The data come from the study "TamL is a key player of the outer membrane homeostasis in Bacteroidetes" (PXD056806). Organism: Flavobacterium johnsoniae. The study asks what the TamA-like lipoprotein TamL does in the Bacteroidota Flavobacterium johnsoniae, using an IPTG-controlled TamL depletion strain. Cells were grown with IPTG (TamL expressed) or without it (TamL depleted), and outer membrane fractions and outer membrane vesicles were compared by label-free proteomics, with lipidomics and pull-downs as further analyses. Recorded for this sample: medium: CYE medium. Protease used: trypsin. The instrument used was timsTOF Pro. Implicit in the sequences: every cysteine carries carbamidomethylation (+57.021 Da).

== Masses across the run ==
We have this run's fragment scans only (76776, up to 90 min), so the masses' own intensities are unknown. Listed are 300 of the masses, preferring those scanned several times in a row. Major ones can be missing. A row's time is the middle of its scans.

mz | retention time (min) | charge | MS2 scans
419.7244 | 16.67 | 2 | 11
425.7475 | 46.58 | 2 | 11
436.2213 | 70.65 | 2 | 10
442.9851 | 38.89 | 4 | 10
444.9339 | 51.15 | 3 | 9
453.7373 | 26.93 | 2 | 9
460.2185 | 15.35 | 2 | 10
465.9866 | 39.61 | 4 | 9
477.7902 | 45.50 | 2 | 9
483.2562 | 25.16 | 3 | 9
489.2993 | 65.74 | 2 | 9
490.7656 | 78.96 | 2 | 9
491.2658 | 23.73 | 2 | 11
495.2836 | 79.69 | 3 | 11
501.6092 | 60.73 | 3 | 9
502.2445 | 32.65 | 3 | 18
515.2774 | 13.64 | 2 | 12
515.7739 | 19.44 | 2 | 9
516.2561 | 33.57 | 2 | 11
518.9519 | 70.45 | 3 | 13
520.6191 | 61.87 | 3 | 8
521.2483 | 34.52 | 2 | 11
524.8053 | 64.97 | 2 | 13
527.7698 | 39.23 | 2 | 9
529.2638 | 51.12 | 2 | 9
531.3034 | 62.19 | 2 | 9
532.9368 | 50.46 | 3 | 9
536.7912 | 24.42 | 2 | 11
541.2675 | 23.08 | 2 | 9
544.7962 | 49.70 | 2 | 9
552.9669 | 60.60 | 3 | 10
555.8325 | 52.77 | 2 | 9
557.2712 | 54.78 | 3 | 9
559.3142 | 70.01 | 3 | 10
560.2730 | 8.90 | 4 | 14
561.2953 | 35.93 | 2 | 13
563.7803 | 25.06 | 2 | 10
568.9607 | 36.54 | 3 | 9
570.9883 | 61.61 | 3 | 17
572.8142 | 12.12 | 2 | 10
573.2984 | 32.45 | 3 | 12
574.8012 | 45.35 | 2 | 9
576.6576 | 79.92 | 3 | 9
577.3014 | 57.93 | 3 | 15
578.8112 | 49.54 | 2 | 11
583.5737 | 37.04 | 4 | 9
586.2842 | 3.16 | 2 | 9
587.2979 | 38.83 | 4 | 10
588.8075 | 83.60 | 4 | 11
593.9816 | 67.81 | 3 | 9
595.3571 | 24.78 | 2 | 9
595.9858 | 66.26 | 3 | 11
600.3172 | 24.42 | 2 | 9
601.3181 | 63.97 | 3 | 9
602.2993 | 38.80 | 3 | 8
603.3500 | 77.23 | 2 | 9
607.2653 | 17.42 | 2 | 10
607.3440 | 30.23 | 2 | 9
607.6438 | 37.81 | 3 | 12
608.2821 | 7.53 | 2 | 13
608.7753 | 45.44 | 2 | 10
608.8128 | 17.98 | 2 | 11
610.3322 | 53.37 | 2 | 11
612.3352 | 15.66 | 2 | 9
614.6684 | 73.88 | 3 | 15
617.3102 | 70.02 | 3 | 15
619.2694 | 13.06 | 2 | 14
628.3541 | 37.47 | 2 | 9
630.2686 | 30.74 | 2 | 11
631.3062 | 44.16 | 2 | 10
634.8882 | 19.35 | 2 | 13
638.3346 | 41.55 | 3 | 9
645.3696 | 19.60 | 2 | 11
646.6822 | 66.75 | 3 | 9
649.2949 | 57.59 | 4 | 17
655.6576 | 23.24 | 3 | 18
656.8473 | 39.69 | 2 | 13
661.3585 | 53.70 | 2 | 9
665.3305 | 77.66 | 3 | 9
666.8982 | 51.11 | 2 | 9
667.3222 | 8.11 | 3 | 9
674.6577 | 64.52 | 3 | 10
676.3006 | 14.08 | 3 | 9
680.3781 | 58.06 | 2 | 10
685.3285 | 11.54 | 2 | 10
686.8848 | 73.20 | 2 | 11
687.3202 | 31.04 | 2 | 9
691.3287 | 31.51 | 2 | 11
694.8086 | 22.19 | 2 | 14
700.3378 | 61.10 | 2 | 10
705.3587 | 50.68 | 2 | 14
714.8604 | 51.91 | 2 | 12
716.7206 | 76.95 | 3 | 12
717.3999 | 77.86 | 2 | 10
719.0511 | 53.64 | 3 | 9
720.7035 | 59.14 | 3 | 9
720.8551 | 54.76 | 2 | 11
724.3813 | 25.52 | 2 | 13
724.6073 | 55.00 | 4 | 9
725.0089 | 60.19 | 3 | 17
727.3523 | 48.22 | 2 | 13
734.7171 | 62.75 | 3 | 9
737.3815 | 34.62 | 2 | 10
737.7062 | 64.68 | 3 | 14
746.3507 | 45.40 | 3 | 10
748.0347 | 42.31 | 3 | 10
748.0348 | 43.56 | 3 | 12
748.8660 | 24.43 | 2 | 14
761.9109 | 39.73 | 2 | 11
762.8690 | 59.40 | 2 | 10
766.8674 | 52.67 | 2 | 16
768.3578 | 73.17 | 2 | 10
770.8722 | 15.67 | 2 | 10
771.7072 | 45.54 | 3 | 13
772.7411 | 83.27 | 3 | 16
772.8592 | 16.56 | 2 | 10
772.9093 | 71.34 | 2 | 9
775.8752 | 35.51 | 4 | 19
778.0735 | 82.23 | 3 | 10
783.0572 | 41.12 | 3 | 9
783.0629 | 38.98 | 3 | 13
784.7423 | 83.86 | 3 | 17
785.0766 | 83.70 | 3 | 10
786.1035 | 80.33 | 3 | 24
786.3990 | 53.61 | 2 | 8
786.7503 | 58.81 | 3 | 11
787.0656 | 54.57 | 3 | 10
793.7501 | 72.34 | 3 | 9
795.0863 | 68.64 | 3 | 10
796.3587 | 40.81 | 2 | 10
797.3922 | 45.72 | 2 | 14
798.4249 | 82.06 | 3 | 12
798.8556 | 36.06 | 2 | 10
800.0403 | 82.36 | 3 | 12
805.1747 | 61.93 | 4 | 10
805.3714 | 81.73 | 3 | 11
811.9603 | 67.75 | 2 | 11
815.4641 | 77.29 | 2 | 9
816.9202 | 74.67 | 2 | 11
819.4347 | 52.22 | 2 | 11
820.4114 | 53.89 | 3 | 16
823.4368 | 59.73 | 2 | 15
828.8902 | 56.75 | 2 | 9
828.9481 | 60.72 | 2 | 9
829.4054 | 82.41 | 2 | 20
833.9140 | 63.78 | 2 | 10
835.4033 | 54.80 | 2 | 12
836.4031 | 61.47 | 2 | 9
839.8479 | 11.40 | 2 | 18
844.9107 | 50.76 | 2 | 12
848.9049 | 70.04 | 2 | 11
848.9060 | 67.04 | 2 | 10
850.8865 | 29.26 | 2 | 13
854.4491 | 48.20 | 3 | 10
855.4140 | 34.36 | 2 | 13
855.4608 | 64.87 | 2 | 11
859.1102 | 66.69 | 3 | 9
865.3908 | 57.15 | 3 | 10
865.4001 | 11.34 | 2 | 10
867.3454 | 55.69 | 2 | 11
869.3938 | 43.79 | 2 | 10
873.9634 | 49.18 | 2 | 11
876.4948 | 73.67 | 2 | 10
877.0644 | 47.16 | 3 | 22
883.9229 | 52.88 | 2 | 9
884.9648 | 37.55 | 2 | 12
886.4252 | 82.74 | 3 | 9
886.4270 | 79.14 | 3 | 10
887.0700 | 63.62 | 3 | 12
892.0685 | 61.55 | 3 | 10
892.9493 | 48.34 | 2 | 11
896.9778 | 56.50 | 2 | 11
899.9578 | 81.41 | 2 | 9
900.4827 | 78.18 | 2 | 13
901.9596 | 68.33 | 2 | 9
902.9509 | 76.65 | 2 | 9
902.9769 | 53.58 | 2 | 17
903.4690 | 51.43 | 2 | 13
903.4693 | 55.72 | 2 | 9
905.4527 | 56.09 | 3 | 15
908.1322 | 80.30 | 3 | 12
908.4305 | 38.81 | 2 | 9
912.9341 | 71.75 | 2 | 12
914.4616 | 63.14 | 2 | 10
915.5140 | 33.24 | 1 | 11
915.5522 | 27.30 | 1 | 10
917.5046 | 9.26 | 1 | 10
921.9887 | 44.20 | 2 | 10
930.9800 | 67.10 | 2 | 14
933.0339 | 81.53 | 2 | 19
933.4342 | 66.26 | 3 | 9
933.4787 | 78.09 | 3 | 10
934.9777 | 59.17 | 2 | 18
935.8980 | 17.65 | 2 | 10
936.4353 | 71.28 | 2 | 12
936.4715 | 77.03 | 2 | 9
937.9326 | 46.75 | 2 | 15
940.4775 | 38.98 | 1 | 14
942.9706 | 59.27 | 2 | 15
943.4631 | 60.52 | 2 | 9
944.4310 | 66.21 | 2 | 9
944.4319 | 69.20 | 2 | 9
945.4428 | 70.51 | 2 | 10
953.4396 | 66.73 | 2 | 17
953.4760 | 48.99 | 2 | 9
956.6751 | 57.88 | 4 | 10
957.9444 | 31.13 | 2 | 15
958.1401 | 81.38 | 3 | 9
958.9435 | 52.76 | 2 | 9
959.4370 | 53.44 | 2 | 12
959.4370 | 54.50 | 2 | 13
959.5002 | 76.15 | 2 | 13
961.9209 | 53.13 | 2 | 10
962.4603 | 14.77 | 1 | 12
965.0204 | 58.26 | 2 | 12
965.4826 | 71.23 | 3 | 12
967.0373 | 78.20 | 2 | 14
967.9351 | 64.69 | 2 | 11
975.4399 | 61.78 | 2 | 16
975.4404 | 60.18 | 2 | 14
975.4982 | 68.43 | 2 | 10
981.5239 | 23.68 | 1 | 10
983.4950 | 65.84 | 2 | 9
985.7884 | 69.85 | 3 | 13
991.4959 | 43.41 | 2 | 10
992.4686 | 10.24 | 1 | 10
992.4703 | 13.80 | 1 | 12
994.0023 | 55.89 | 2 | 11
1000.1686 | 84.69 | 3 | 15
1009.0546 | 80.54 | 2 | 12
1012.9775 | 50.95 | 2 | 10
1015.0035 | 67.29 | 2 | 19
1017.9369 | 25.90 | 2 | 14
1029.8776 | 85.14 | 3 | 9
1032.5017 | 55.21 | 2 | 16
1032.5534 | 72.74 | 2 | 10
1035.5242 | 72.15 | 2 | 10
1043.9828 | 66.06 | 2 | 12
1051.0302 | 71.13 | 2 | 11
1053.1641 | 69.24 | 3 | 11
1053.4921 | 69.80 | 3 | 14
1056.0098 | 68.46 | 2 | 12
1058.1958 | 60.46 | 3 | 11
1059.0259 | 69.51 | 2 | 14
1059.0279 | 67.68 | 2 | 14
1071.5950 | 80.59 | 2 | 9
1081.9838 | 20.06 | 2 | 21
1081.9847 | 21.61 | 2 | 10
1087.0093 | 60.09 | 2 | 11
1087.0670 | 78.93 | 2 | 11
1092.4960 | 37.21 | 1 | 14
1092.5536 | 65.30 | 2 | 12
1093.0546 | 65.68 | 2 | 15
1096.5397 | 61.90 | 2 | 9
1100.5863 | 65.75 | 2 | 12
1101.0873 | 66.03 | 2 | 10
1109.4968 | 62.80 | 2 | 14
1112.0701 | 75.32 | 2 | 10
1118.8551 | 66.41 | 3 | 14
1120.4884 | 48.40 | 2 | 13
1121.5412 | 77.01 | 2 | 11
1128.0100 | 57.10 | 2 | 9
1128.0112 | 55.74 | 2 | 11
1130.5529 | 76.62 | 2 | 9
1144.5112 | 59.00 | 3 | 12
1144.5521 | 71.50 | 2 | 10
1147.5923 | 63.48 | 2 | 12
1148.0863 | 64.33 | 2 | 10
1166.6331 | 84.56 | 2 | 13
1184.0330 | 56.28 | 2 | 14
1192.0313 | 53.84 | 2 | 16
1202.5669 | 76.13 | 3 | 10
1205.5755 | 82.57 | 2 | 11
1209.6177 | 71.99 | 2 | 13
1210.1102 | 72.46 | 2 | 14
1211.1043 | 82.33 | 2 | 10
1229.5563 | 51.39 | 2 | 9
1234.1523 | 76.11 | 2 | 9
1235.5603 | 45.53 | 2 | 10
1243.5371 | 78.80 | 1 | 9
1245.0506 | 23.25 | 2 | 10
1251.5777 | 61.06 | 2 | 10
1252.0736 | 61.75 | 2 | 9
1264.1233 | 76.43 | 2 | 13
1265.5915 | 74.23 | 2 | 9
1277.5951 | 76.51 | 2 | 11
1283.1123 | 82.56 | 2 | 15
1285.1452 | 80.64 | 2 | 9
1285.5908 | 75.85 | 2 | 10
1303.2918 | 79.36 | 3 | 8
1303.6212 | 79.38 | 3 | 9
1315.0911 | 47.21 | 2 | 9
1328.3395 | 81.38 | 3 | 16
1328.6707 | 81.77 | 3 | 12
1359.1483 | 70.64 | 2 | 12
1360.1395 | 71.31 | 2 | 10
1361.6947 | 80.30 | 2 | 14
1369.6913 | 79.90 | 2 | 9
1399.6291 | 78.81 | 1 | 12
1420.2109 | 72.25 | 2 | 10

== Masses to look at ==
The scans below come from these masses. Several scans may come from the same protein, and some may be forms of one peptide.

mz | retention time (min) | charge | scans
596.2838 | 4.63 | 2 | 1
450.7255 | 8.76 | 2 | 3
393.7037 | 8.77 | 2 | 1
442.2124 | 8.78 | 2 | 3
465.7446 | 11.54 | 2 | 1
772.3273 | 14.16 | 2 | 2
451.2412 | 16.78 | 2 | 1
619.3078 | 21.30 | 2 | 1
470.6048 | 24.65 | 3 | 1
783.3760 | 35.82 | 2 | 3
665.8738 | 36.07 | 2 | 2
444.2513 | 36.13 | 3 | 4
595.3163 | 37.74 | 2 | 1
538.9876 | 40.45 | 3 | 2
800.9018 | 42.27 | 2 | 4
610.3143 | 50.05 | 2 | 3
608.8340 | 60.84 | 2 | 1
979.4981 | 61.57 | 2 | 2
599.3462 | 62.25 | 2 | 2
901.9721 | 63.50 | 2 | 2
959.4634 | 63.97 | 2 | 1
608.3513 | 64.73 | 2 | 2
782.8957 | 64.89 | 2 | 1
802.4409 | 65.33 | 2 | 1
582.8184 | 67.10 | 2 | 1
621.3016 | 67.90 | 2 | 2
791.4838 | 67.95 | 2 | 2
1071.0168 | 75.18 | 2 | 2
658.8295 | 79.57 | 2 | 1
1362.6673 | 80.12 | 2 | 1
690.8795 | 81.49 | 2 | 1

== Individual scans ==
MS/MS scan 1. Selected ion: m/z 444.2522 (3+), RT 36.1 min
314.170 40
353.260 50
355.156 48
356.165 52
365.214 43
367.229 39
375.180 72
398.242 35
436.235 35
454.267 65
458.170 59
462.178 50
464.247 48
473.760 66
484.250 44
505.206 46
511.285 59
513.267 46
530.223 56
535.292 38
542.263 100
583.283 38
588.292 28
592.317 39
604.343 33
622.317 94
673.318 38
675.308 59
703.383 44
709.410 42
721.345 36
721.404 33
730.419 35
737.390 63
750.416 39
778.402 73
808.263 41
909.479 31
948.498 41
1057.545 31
Best match: VALTPAGVSEMKK
How sure: 0.90
Identified fragments:
367.23,b4-H2O
473.76,y9²⁺
535.29,y4
622.32,y5
703.38,y6-H2O
721.40,y6
778.40,y7

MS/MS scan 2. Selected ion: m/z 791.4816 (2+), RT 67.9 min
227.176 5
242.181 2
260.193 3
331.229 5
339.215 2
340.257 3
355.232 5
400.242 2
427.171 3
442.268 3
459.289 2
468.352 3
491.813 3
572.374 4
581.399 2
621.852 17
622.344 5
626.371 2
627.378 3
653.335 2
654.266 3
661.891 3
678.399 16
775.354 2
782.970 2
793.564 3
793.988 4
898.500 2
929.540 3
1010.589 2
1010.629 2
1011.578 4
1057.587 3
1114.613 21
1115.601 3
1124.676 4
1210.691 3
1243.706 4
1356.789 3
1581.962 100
Best match: IIIKGEENLLQAIK
How sure: 0.99
Identified fragments:
227.18,b2
260.19,y2
331.23,y3
340.26,b3
355.23,int LLQ
442.27,y4-NH3
459.29,y4
468.35,b4
572.37,y5
621.85,y11²⁺
626.37,b11²⁺
661.89,b12²⁺
678.40,y12²⁺
782.97,precursor-NH3²⁺
1010.59,b9
1057.59,y9
1114.61,y10
1581.96,precursor

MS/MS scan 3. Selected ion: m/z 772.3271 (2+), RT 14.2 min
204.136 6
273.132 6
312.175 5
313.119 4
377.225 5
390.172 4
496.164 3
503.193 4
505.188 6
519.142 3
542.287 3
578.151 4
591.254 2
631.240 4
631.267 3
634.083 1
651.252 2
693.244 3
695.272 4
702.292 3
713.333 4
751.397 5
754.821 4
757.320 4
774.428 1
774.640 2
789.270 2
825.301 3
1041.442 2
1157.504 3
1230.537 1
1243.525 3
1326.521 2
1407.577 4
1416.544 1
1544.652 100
Best match: HYSDQAEMYNTGK
How sure: 0.99
Identified fragments:
204.14,y2
273.13,a2
503.19,b4
702.29,b6
713.33,y6
1243.53,y11

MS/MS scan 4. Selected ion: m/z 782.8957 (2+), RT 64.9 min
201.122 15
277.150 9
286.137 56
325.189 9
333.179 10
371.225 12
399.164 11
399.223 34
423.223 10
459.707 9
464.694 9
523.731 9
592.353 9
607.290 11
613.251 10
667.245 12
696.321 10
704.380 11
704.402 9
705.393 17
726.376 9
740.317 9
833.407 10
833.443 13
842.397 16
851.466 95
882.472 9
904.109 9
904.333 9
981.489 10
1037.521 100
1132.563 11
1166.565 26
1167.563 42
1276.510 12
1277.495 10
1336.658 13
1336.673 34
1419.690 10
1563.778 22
Best match: DLGIEGEFNTTQIK
How sure: 0.90
Identified fragments:
201.12,a2
286.14,b3
371.23,y3-NH3
399.22,b4
696.32,b7-H2O
704.40,y6
833.44,y7-H2O
851.47,y7
1037.52,y9
1166.57,y10
1336.67,y12

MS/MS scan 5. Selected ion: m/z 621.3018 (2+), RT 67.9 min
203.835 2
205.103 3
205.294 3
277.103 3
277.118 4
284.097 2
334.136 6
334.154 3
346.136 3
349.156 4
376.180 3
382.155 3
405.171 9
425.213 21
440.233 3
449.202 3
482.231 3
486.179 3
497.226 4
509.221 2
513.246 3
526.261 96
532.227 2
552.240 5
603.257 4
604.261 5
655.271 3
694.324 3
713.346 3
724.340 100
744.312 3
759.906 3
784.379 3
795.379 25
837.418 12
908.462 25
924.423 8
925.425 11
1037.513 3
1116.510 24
Best match: EGFALNYYHK
How sure: 0.50
Identified fragments:
334.14,b3
405.17,b4
724.34,y5
795.38,b7
837.42,y6
908.46,y7

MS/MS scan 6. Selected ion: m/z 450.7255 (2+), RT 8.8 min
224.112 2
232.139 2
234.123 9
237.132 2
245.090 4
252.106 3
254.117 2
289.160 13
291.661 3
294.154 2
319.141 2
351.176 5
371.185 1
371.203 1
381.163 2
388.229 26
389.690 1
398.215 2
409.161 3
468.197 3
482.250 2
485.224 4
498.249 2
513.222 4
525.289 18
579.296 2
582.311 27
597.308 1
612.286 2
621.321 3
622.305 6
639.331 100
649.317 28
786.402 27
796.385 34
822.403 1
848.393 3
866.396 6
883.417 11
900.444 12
Best match: NFGGHVGGR
How sure: 0.99
Identified fragments:
232.14,y2
234.12,a2
245.09,b2-NH3
289.16,y3
291.66,y6²⁺
294.15,int GHV
319.14,b3
351.18,int GGHV
371.20,y4-NH3
388.23,y4
485.22,a5
513.22,b5
525.29,y5
582.31,y6
612.29,b6
622.31,y7-NH3
639.33,y7
786.40,y8
900.44,precursor

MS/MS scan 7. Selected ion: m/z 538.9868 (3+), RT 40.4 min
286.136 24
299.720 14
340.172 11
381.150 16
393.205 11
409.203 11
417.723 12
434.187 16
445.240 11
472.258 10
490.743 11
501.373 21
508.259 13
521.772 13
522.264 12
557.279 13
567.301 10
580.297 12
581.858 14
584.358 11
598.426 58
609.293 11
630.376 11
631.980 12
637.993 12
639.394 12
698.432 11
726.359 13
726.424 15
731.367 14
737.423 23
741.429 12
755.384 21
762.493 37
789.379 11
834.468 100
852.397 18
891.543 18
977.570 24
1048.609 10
Best match: VKEPIASEYPLIKK
How sure: 0.90
Identified fragments:
299.72,y5²⁺
501.37,y4
598.43,y5
726.42,b13-NH3²⁺
977.57,y8
1048.61,y9

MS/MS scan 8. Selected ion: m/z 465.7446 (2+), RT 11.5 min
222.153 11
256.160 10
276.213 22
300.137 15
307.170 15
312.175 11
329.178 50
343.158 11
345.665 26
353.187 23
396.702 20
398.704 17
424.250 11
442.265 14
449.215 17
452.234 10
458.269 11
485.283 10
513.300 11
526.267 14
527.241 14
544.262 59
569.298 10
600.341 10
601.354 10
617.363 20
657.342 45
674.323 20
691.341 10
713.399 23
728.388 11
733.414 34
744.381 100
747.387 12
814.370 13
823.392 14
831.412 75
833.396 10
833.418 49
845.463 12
Best match: VSSLMTHR
How sure: 0.99
Identified fragments:
312.18,y2
329.18,y5²⁺
527.24,y4-NH3
544.26,y4
657.34,y5
744.38,y6
814.37,y7-NH3
831.41,y7

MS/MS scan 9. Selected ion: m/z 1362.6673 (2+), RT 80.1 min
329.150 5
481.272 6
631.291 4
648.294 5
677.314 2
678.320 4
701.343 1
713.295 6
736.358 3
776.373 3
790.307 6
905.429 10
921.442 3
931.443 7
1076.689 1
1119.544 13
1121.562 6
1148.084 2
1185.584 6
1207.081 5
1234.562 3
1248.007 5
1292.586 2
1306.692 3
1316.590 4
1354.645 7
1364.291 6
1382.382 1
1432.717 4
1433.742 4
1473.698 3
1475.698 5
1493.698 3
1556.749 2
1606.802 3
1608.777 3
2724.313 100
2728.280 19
Best match: IVDFSDVENSWSILPTGQSGNPFSK
How sure: 0.90
Identified fragments:
677.31,b6
736.36,y7
776.37,b7
905.43,b8
921.44,y9
1119.54,y11
1292.59,b11
1432.72,y14
1475.70,b13-NH3
2724.31,precursor

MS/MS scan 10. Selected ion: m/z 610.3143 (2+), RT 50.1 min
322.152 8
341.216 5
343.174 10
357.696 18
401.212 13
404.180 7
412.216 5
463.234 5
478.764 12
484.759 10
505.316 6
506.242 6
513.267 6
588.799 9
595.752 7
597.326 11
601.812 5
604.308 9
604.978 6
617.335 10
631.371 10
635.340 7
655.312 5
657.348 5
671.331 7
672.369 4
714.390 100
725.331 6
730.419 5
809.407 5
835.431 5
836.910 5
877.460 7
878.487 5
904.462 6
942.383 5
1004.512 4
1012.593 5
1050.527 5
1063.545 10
Best match: GVWYPQNISR
How sure: 0.90
Identified fragments:
343.17,b3
357.70,y6²⁺
506.24,b4
601.81,precursor-NH3²⁺
617.34,y5
714.39,y6
877.46,y7
1063.55,y8

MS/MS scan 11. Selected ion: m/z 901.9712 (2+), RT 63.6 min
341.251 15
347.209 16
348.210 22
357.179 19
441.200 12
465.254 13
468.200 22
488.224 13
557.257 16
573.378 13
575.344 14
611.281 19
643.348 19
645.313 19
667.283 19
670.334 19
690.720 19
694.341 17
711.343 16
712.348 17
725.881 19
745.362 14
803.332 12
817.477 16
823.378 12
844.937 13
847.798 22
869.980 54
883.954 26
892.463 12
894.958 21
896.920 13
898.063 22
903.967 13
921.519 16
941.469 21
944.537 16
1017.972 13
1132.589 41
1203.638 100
Best match: no reliable match

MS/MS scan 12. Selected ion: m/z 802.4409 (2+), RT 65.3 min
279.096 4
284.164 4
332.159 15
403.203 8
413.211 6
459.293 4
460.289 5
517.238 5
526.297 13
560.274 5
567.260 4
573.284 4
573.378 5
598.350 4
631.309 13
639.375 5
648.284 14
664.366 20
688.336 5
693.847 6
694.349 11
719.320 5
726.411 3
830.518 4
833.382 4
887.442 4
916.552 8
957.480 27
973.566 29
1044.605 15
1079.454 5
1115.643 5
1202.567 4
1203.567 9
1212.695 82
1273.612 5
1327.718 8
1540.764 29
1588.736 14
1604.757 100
Best match: IYDPAAGSGSLLLQAK
How sure: 0.90
Identified fragments:
459.29,y4
560.27,b5
631.31,b6
664.37,y14²⁺
688.34,b7
916.55,y9
973.57,y10
1044.61,y11
1115.64,y12
1212.70,y13
1327.72,y14
Likely also present: AM[Oxidation]LANMACSLIEHK, 2+, precursor 802.88. Ions: b4 403.20, y4 526.30, b6 648.28, b7 719.32, y6 726.41, y8 957.48, y10 1202.57, y11 1273.61

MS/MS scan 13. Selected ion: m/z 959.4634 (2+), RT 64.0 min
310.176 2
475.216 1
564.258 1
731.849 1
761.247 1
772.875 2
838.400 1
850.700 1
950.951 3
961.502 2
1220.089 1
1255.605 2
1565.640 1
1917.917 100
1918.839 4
Best match: ELMTTSPKDLEESFYK
How sure: 0.90
Identified fragments:
310.18,y2
475.22,b4
772.88,y13²⁺
838.40,y14²⁺
950.95,precursor-NH3²⁺
1255.61,y10
1917.92,precursor

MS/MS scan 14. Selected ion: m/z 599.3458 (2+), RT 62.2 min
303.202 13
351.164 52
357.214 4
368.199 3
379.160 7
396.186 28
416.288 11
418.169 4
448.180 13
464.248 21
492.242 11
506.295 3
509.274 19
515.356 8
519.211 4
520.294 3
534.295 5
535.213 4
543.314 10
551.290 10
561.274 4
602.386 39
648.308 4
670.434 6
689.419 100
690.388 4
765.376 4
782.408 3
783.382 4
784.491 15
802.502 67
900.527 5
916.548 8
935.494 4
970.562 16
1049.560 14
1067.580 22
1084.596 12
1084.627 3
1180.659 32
Best match: IN[Ammonia-loss]ANLSSVIGVK
How sure: 0.40
Close rivals: INAN[Ammonia-loss]LSSVIGVK, probability 0.20
Positional isomers that this scan does not fully resolve.
Identified fragments (top candidate):
303.20,y3
357.21,int SVIG
379.16,b4-NH3
396.19,b4
416.29,y4
492.24,b5-NH3
509.27,b5
515.36,y5
534.30,y11-NH3²⁺
602.39,y6
689.42,y7
765.38,b8-NH3
782.41,b8
784.49,y8-H2O
802.50,y8
916.55,y9
935.49,b10-NH3
970.56,y10-NH3
1067.58,y11-NH3
1084.60,y11

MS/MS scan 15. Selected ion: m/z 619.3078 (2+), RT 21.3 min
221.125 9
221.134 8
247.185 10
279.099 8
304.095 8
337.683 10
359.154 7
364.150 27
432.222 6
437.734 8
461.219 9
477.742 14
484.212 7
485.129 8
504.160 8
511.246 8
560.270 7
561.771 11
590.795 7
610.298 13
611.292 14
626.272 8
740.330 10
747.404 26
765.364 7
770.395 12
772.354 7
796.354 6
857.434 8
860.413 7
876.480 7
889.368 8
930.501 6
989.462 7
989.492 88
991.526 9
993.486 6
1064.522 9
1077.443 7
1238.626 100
Best match: TFDQETQAAVK
How sure: 0.50
Identified fragments:
221.13,a2
359.15,int QET
364.15,b3
437.73,y8²⁺
560.27,y10-NH3²⁺
610.30,precursor-H2O²⁺
857.43,y8-NH3
989.49,y9

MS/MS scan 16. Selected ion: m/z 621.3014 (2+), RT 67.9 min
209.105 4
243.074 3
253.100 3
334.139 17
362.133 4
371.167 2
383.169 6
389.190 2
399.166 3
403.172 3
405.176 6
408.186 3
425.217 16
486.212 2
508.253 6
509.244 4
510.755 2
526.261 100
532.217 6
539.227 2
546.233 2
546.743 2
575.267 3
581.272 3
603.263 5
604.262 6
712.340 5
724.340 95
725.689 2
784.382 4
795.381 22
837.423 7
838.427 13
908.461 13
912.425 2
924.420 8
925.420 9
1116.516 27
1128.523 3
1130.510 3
Best match: EGFALNYYHK
How sure: 0.70
Identified fragments:
334.14,b3
405.18,b4
724.34,y5
837.42,y6
908.46,y7

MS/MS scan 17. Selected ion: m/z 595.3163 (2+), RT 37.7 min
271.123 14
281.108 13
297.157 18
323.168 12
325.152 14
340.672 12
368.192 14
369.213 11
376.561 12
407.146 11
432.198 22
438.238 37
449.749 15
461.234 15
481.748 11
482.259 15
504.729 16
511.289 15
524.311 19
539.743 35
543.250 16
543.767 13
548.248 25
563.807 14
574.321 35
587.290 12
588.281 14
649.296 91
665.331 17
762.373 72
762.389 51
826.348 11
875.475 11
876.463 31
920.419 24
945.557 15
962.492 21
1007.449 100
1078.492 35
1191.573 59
Best match: LNSILTGSCPK
How sure: 0.99
Identified fragments:
297.16,b3-H2O
325.15,y6²⁺
438.24,y8²⁺
481.75,y9²⁺
524.31,b5-NH3
548.25,y5
649.30,y6
762.39,y7
875.48,y8
962.49,y9

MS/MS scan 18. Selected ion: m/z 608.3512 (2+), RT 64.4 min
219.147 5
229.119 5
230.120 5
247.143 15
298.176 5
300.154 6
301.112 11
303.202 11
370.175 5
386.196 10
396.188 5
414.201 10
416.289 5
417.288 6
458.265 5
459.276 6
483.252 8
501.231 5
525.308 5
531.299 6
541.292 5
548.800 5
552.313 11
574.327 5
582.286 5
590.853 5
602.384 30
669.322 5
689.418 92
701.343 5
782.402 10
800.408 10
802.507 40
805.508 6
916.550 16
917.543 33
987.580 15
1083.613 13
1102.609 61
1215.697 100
Best match: IN[Deamidated]ANLSSVIGVK
How sure: 0.99
Identified fragments:
229.12,b2
300.15,b3
301.11,int N[Deamidated]AN
303.20,y3
396.19,b4-H2O
414.20,b4
416.29,y4
602.38,y6
689.42,y7
701.34,b7
782.40,b8-H2O
800.41,b8
802.51,y8
916.55,y9
987.58,y10
1102.61,y11
1215.70,precursor

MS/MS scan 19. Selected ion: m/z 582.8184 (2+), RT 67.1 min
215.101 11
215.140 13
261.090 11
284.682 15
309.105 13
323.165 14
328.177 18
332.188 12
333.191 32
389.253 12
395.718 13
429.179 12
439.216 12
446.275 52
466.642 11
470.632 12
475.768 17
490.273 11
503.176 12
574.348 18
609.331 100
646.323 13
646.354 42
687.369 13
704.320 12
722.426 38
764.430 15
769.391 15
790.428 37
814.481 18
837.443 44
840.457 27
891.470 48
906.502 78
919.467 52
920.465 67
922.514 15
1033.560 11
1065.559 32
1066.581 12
Best match: unidentified

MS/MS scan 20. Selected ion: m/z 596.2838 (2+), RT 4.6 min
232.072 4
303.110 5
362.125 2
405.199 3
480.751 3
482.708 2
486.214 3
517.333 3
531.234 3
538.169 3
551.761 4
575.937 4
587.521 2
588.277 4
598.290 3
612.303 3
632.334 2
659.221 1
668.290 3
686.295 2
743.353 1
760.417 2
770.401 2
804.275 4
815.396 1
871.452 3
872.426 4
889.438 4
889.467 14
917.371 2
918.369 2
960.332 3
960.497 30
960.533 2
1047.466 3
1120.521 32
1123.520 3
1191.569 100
Best match: ACAENEELKK
How sure: 0.99
Identified fragments:
232.07,b2
303.11,b3
480.75,y8²⁺
486.21,int NEEL
517.33,y4
551.76,y9-H2O²⁺
760.42,y6
804.28,b7
871.45,y7-H2O
872.43,y7-NH3
889.47,y7
917.37,b8
960.50,y8
1120.52,y9
1191.57,precursor

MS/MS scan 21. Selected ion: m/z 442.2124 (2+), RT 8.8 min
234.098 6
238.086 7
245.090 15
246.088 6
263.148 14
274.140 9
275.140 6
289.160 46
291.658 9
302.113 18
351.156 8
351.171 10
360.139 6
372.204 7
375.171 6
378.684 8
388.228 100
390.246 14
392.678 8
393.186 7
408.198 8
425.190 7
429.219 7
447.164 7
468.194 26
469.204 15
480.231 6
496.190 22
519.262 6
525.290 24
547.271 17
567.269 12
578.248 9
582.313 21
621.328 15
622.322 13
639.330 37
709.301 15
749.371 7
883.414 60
Relative to scan 6, the neutral mass is about 17.03 Da lighter. Recurring here: that scan's y3, y4, y5, y6, y6²⁺ and y7. Moved by the same mass: that scan's b3 to 302.11, b5 to 496.19.
Best match: N[Ammonia-loss]FGGHVGGR
How sure: 0.75
Identified fragments:
245.09,b2
263.15,y5²⁺
289.16,y3
291.66,y6²⁺
302.11,b3
388.23,y4
468.19,a5
496.19,b5
525.29,y5
582.31,y6
639.33,y7
709.30,b8
883.41,precursor

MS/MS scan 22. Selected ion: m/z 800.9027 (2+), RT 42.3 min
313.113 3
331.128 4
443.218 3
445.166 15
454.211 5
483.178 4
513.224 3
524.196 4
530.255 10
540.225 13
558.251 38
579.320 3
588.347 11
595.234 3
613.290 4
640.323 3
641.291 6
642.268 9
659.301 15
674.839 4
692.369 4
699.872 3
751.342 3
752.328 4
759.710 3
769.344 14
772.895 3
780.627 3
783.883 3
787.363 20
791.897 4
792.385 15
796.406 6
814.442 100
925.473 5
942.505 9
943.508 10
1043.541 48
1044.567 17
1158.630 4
Best match: DSQNLTQPESNVLR
How sure: 0.99
Identified fragments:
313.11,b3-H2O
331.13,b3
445.17,b4
530.26,a5
558.25,b5
588.35,y5
641.29,b6-H2O
642.27,b6-NH3
659.30,b6
699.87,y12²⁺
769.34,b7-H2O
787.36,b7
791.90,precursor-H2O²⁺
792.39,precursor-NH3²⁺
814.44,y7
925.47,y8-NH3
942.51,y8
943.51,y8 isotope
1043.54,y9

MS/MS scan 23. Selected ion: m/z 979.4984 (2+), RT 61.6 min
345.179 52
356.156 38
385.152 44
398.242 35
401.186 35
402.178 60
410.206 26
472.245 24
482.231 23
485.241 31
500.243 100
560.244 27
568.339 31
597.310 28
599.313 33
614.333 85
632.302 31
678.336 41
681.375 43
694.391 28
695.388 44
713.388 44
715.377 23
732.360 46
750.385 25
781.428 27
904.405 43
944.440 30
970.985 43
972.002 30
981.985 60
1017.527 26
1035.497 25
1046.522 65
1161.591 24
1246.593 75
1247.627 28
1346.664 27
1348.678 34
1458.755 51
Best match: NTNAVIVSNAEITSYYAK
How sure: 0.60
Identified fragments:
398.24,int NAVI
482.23,b5-H2O
500.24,b5
694.39,b7-H2O
732.36,y6
781.43,b8-H2O
970.99,precursor-NH3²⁺
1246.59,y11
1458.76,y13

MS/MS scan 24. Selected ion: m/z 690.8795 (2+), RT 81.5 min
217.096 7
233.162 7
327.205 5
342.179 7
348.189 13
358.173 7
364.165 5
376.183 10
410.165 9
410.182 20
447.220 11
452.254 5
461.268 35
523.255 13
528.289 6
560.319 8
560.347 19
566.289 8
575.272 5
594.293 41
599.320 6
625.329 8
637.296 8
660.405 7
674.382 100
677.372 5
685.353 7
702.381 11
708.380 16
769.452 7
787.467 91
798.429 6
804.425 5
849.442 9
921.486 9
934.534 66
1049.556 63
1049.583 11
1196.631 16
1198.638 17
Best match: ALFDFINVLNSK
How sure: 0.99
Identified fragments:
327.21,int INV
348.19,y3
376.18,int LFD
447.22,b4
461.27,y4
523.26,int LFDF
560.35,y5
594.29,b5
674.38,y6
769.45,y7-H2O
787.47,y7
934.53,y8
1049.56,y9
1196.63,y10

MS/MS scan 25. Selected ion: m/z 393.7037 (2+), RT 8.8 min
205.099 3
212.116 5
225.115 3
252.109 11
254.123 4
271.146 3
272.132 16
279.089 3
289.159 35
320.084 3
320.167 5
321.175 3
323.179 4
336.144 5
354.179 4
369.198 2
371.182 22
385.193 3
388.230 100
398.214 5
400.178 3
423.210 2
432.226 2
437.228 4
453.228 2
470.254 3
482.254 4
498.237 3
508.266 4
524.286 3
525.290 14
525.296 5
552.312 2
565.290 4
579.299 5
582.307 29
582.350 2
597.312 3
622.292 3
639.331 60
Against scan 6, the neutral mass is about 114.04 Da lighter. Shared peaks include scan 6's y3, y4, y5, y6 and y7. Shifted by that mass: scan 6's b3 to 205.10 (b2 here), b6 to 498.24 (b5 here).
Best match: FGGHVGGR
How sure: 0.99
Identified fragments:
205.10,b2
252.11,int GGH
272.13,y3-NH3
289.16,y3
320.17,y7²⁺
385.19,precursor-NH3²⁺
388.23,y4
498.24,b5
508.27,y5-NH3
525.29,y5
565.29,y6-NH3
582.31,y6
639.33,y7

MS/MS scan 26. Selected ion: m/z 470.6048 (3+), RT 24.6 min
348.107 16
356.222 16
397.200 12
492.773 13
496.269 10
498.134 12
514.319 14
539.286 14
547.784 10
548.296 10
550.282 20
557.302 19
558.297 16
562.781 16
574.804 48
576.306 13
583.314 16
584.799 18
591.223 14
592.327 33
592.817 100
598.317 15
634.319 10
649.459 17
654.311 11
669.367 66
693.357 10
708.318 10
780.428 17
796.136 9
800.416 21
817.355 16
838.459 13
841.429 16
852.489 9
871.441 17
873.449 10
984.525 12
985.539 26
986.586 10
Best match: LIAQLAMHKQEK
How sure: 0.90
Identified fragments:
397.20,int MHK
492.77,y8²⁺
547.78,y9-H2O²⁺
583.31,y10-H2O²⁺
592.33,y10²⁺
669.37,y5
800.42,y6
871.44,y7
984.53,y8

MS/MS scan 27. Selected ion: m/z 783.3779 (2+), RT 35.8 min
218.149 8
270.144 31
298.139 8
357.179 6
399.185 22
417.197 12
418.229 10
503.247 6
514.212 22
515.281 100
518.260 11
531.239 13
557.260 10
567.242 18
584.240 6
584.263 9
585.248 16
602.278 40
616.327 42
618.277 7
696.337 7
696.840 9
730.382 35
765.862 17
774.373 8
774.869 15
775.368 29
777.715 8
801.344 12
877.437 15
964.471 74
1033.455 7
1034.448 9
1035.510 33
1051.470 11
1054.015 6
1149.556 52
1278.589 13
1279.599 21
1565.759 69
Best match: SSIENASFNTPAEAK
How sure: 0.99
Identified fragments:
218.15,y2
270.14,b3-H2O
298.14,int PAE
357.18,y7-NH3²⁺
399.19,b4-H2O
417.20,b4
418.23,y4
503.25,a5
514.21,b5-NH3
515.28,y5
518.26,y10²⁺
531.24,b5
584.26,b6-H2O
585.25,b6-NH3
602.28,b6
616.33,y6
696.34,y13²⁺
696.84,y13²⁺ isotope
730.38,y7
774.37,precursor-H2O²⁺
774.87,precursor-NH3²⁺
877.44,y8
964.47,y9
1033.46,b10-H2O
1034.45,b10-NH3
1035.51,y10
1051.47,b10
1149.56,y11
1278.59,y12

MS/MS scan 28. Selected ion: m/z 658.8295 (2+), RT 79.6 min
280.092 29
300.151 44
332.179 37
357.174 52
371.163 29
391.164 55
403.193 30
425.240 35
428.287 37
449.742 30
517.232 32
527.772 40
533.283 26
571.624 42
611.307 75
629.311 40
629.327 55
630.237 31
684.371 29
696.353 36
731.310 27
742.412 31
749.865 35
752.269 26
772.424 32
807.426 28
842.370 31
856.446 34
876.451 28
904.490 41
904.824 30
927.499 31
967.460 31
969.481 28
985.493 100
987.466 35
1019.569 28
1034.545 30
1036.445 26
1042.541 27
Best match: ADIDTIINEIEA
How sure: 0.90
Identified fragments:
300.15,b3
332.18,y3
611.31,b6-H2O
629.31,b6
742.41,b7
856.45,b8
967.46,b9-H2O
985.49,b9

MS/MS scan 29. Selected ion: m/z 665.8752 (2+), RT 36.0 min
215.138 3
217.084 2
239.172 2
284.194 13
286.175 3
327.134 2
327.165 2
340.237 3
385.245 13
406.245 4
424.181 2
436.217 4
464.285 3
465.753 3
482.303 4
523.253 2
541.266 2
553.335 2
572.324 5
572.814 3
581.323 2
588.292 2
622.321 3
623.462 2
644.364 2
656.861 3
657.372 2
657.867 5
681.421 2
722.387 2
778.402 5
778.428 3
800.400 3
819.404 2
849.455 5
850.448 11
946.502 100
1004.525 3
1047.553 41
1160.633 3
Best match: VALTPAGVSEMKK
How sure: 0.99
Identified fragments:
215.14,int LT
284.19,b3
286.18,int ALT
327.17,int TPAG
385.25,b4
406.25,y3
464.29,b5-H2O
482.30,b5
553.34,b6
622.32,y5
656.86,precursor-H2O²⁺
657.37,precursor-NH3²⁺
778.40,y7
849.46,y8
946.50,y9
1047.55,y10
1160.63,y11

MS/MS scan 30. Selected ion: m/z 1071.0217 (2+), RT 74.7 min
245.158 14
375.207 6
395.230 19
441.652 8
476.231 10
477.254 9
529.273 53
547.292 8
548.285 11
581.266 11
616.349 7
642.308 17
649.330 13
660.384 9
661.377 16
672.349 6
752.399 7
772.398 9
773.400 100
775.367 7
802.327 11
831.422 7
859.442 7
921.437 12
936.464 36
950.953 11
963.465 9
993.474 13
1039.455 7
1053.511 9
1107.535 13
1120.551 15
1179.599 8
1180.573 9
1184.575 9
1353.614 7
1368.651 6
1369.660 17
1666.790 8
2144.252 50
Best match: NIFTAIESSANGYPSEEAIK
How sure: 0.90
Identified fragments:
375.21,b3
529.27,b5-H2O
547.29,b5
581.27,y11-NH3²⁺
660.38,b6
772.40,b7-NH3
773.40,y7
936.46,y8
963.47,b9
993.47,y9
1107.54,y10
1368.65,b13

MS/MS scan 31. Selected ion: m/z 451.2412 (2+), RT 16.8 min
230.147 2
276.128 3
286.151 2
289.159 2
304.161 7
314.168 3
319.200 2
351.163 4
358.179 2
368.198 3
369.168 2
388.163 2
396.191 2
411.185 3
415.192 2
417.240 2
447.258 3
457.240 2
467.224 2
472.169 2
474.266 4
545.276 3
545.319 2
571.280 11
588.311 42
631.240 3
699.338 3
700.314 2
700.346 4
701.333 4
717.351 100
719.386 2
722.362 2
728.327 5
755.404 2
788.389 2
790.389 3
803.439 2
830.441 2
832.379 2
Best match: AIENGLER
How sure: 0.99
Identified fragments:
286.15,y2-H2O
304.16,y2
314.17,b3
411.19,b4-NH3
417.24,y3
457.24,y4-NH3
467.22,b5-H2O
474.27,y4
571.28,y5-NH3
588.31,y5
699.34,y6-H2O
700.31,y6-NH3
717.35,y6
830.44,y7

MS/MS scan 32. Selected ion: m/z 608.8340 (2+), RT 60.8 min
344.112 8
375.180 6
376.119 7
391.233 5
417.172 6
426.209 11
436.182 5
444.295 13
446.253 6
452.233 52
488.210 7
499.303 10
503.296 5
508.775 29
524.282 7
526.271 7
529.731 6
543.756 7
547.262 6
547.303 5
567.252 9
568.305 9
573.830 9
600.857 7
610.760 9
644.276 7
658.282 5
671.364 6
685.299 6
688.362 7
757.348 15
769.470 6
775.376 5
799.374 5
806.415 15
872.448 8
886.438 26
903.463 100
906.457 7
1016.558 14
Best match: VTLPQMSEALK
How sure: 0.99
Identified fragments:
452.23,y8²⁺
508.78,y9²⁺
547.30,y5
644.28,int PQMSEA
806.42,y7
886.44,b8
903.46,y8
1016.56,y9

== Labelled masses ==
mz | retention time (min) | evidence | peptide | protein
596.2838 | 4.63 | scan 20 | ACAENEELKK | Alanine dehydrogenase (A0A1J7CWB6)
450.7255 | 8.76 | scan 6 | NFGGHVGGR | Outer membrane protein beta-barrel domain-containing protein (A0A1M5RBA5)
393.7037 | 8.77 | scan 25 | FGGHVGGR | Outer membrane protein beta-barrel domain-containing protein (A0A1M5RBA5)
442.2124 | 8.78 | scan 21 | N[Ammonia-loss]FGGHVGGR (uncertain) | Outer membrane protein beta-barrel domain-containing protein (A0A1M5RBA5), if the peptide is right
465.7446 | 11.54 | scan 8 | VSSLMTHR | Putative hemolysin (A0A1M5LBY7)
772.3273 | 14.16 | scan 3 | HYSDQAEMYNTGK | Peptidase S45, penicillin amidase (A5FMN7)
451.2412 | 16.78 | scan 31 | AIENGLER | Hypothetical lipoprotein (A5FFK2)
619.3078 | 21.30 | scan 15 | TFDQETQAAVK (only a guess) | Phosphomannomutase (A0A1M5KJH4), if the peptide is right
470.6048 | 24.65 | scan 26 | LIAQLAMHKQEK | site-specific DNA-methyltransferase (adenine-specific) (A5FBM8)
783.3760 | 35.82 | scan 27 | SSIENASFNTPAEAK | Phosphomannomutase (A0A1M5KJH4)
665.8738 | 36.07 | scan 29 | VALTPAGVSEMKK | Alanine dehydrogenase (A0A1J7CWB6)
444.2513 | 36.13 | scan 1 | VALTPAGVSEMKK | Alanine dehydrogenase (A0A1J7CWB6)
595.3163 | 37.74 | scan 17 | LNSILTGSCPK | DUF983 domain-containing protein (A0A1M6RZV6)
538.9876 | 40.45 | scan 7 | VKEPIASEYPLIKK | Alanine dehydrogenase (A0A1J7CWB6)
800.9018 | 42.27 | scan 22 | DSQNLTQPESNVLR | Zinc carboxypeptidase (A0A1M5UZ78)
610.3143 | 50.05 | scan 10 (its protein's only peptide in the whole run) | GVWYPQNISR | ATPase-like protein (A5FDJ0) (rests on one peptide)
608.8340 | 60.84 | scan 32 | VTLPQMSEALK | Hypothetical lipoprotein (A5FFK2)
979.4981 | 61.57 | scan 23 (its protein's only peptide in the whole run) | NTNAVIVSNAEITSYYAK (uncertain) | Fjoh_2786, if the peptide is right (rests on one peptide)
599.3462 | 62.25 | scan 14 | IN[Ammonia-loss]ANLSSVIGVK (only a guess) | Outer membrane protein beta-barrel domain-containing protein (A0A1M5RBA5), if the peptide is right
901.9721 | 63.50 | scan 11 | unknown | -
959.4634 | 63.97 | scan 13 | ELMTTSPKDLEESFYK | Phosphomannomutase (A0A1M5KJH4)
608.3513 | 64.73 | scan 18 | IN[Deamidated]ANLSSVIGVK | Outer membrane protein beta-barrel domain-containing protein (A0A1M5RBA5)
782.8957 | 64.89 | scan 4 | DLGIEGEFNTTQIK | Peptidase S45, penicillin amidase (A5FMN7)
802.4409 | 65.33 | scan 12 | IYDPAAGSGSLLLQAK | site-specific DNA-methyltransferase (adenine-specific) (A5FBM8)
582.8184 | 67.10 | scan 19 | unknown | -
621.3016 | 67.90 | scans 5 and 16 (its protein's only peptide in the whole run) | EGFALNYYHK (uncertain) | Por secretion system C-terminal sorting domain-containing protein (A0A1M5R791), if the peptide is right (rests on one peptide)
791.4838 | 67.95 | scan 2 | IIIKGEENLLQAIK | Putative auto-transporter adhesin head GIN domain-containing protein (A5FGA3)
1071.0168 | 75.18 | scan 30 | NIFTAIESSANGYPSEEAIK | site-specific DNA-methyltransferase (adenine-specific) (A5FBM8)
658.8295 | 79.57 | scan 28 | ADIDTIINEIEA | site-specific DNA-methyltransferase (adenine-specific) (A5FBM8)
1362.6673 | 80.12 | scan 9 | IVDFSDVENSWSILPTGQSGNPFSK | Peptidase S45, penicillin amidase (A5FMN7)
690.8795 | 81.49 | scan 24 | ALFDFINVLNSK | Zinc carboxypeptidase (A0A1M5UZ78)

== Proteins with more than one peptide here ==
- Scans 1, 7, 20 and 29: 3 peptides of Alanine dehydrogenase (BKM63_01455, A0A1J7CWB6). These scans cover residues 16-28, 74-87 and 332-341 of its 372 residues.
- Scans 3, 4 and 9: 3 peptides of Peptidase S45, penicillin amidase (Fjoh_0502, A5FMN7). These scans cover residues 204-217 and 734-771 of its 795 residues.
- Scans 6, 18 and 25: 3 peptides of Outer membrane protein beta-barrel domain-containing protein (SAMN05444388_10882, A0A1M5RBA5). These scans cover residues 99-110 and 124-132 of its 177 residues. Scans 14 and 21 may belong here too.
- Scans 12, 26, 28 and 30: 4 peptides of site-specific DNA-methyltransferase (adenine-specific) (Fjoh_4393, A5FBM8). These scans cover residues 109-128, 206-217, 221-236 and 504-515 of its 515 residues.
- Scans 13 and 27: 2 peptides of Phosphomannomutase (SAMN05444388_10393, A0A1M5KJH4). These scans cover residues 29-44 and 211-225 of its 575 residues. Scan 15 may belong here too.
- Scans 22 and 24: 2 peptides of Zinc carboxypeptidase (SAMN05444388_11549, A0A1M5UZ78). These scans cover residues 78-89 and 129-142 of its 384 residues.
- Scans 31 and 32: 2 peptides of Hypothetical lipoprotein (Fjoh_2993, A5FFK2). These scans cover residues 82-89 and 103-113 of its 157 residues.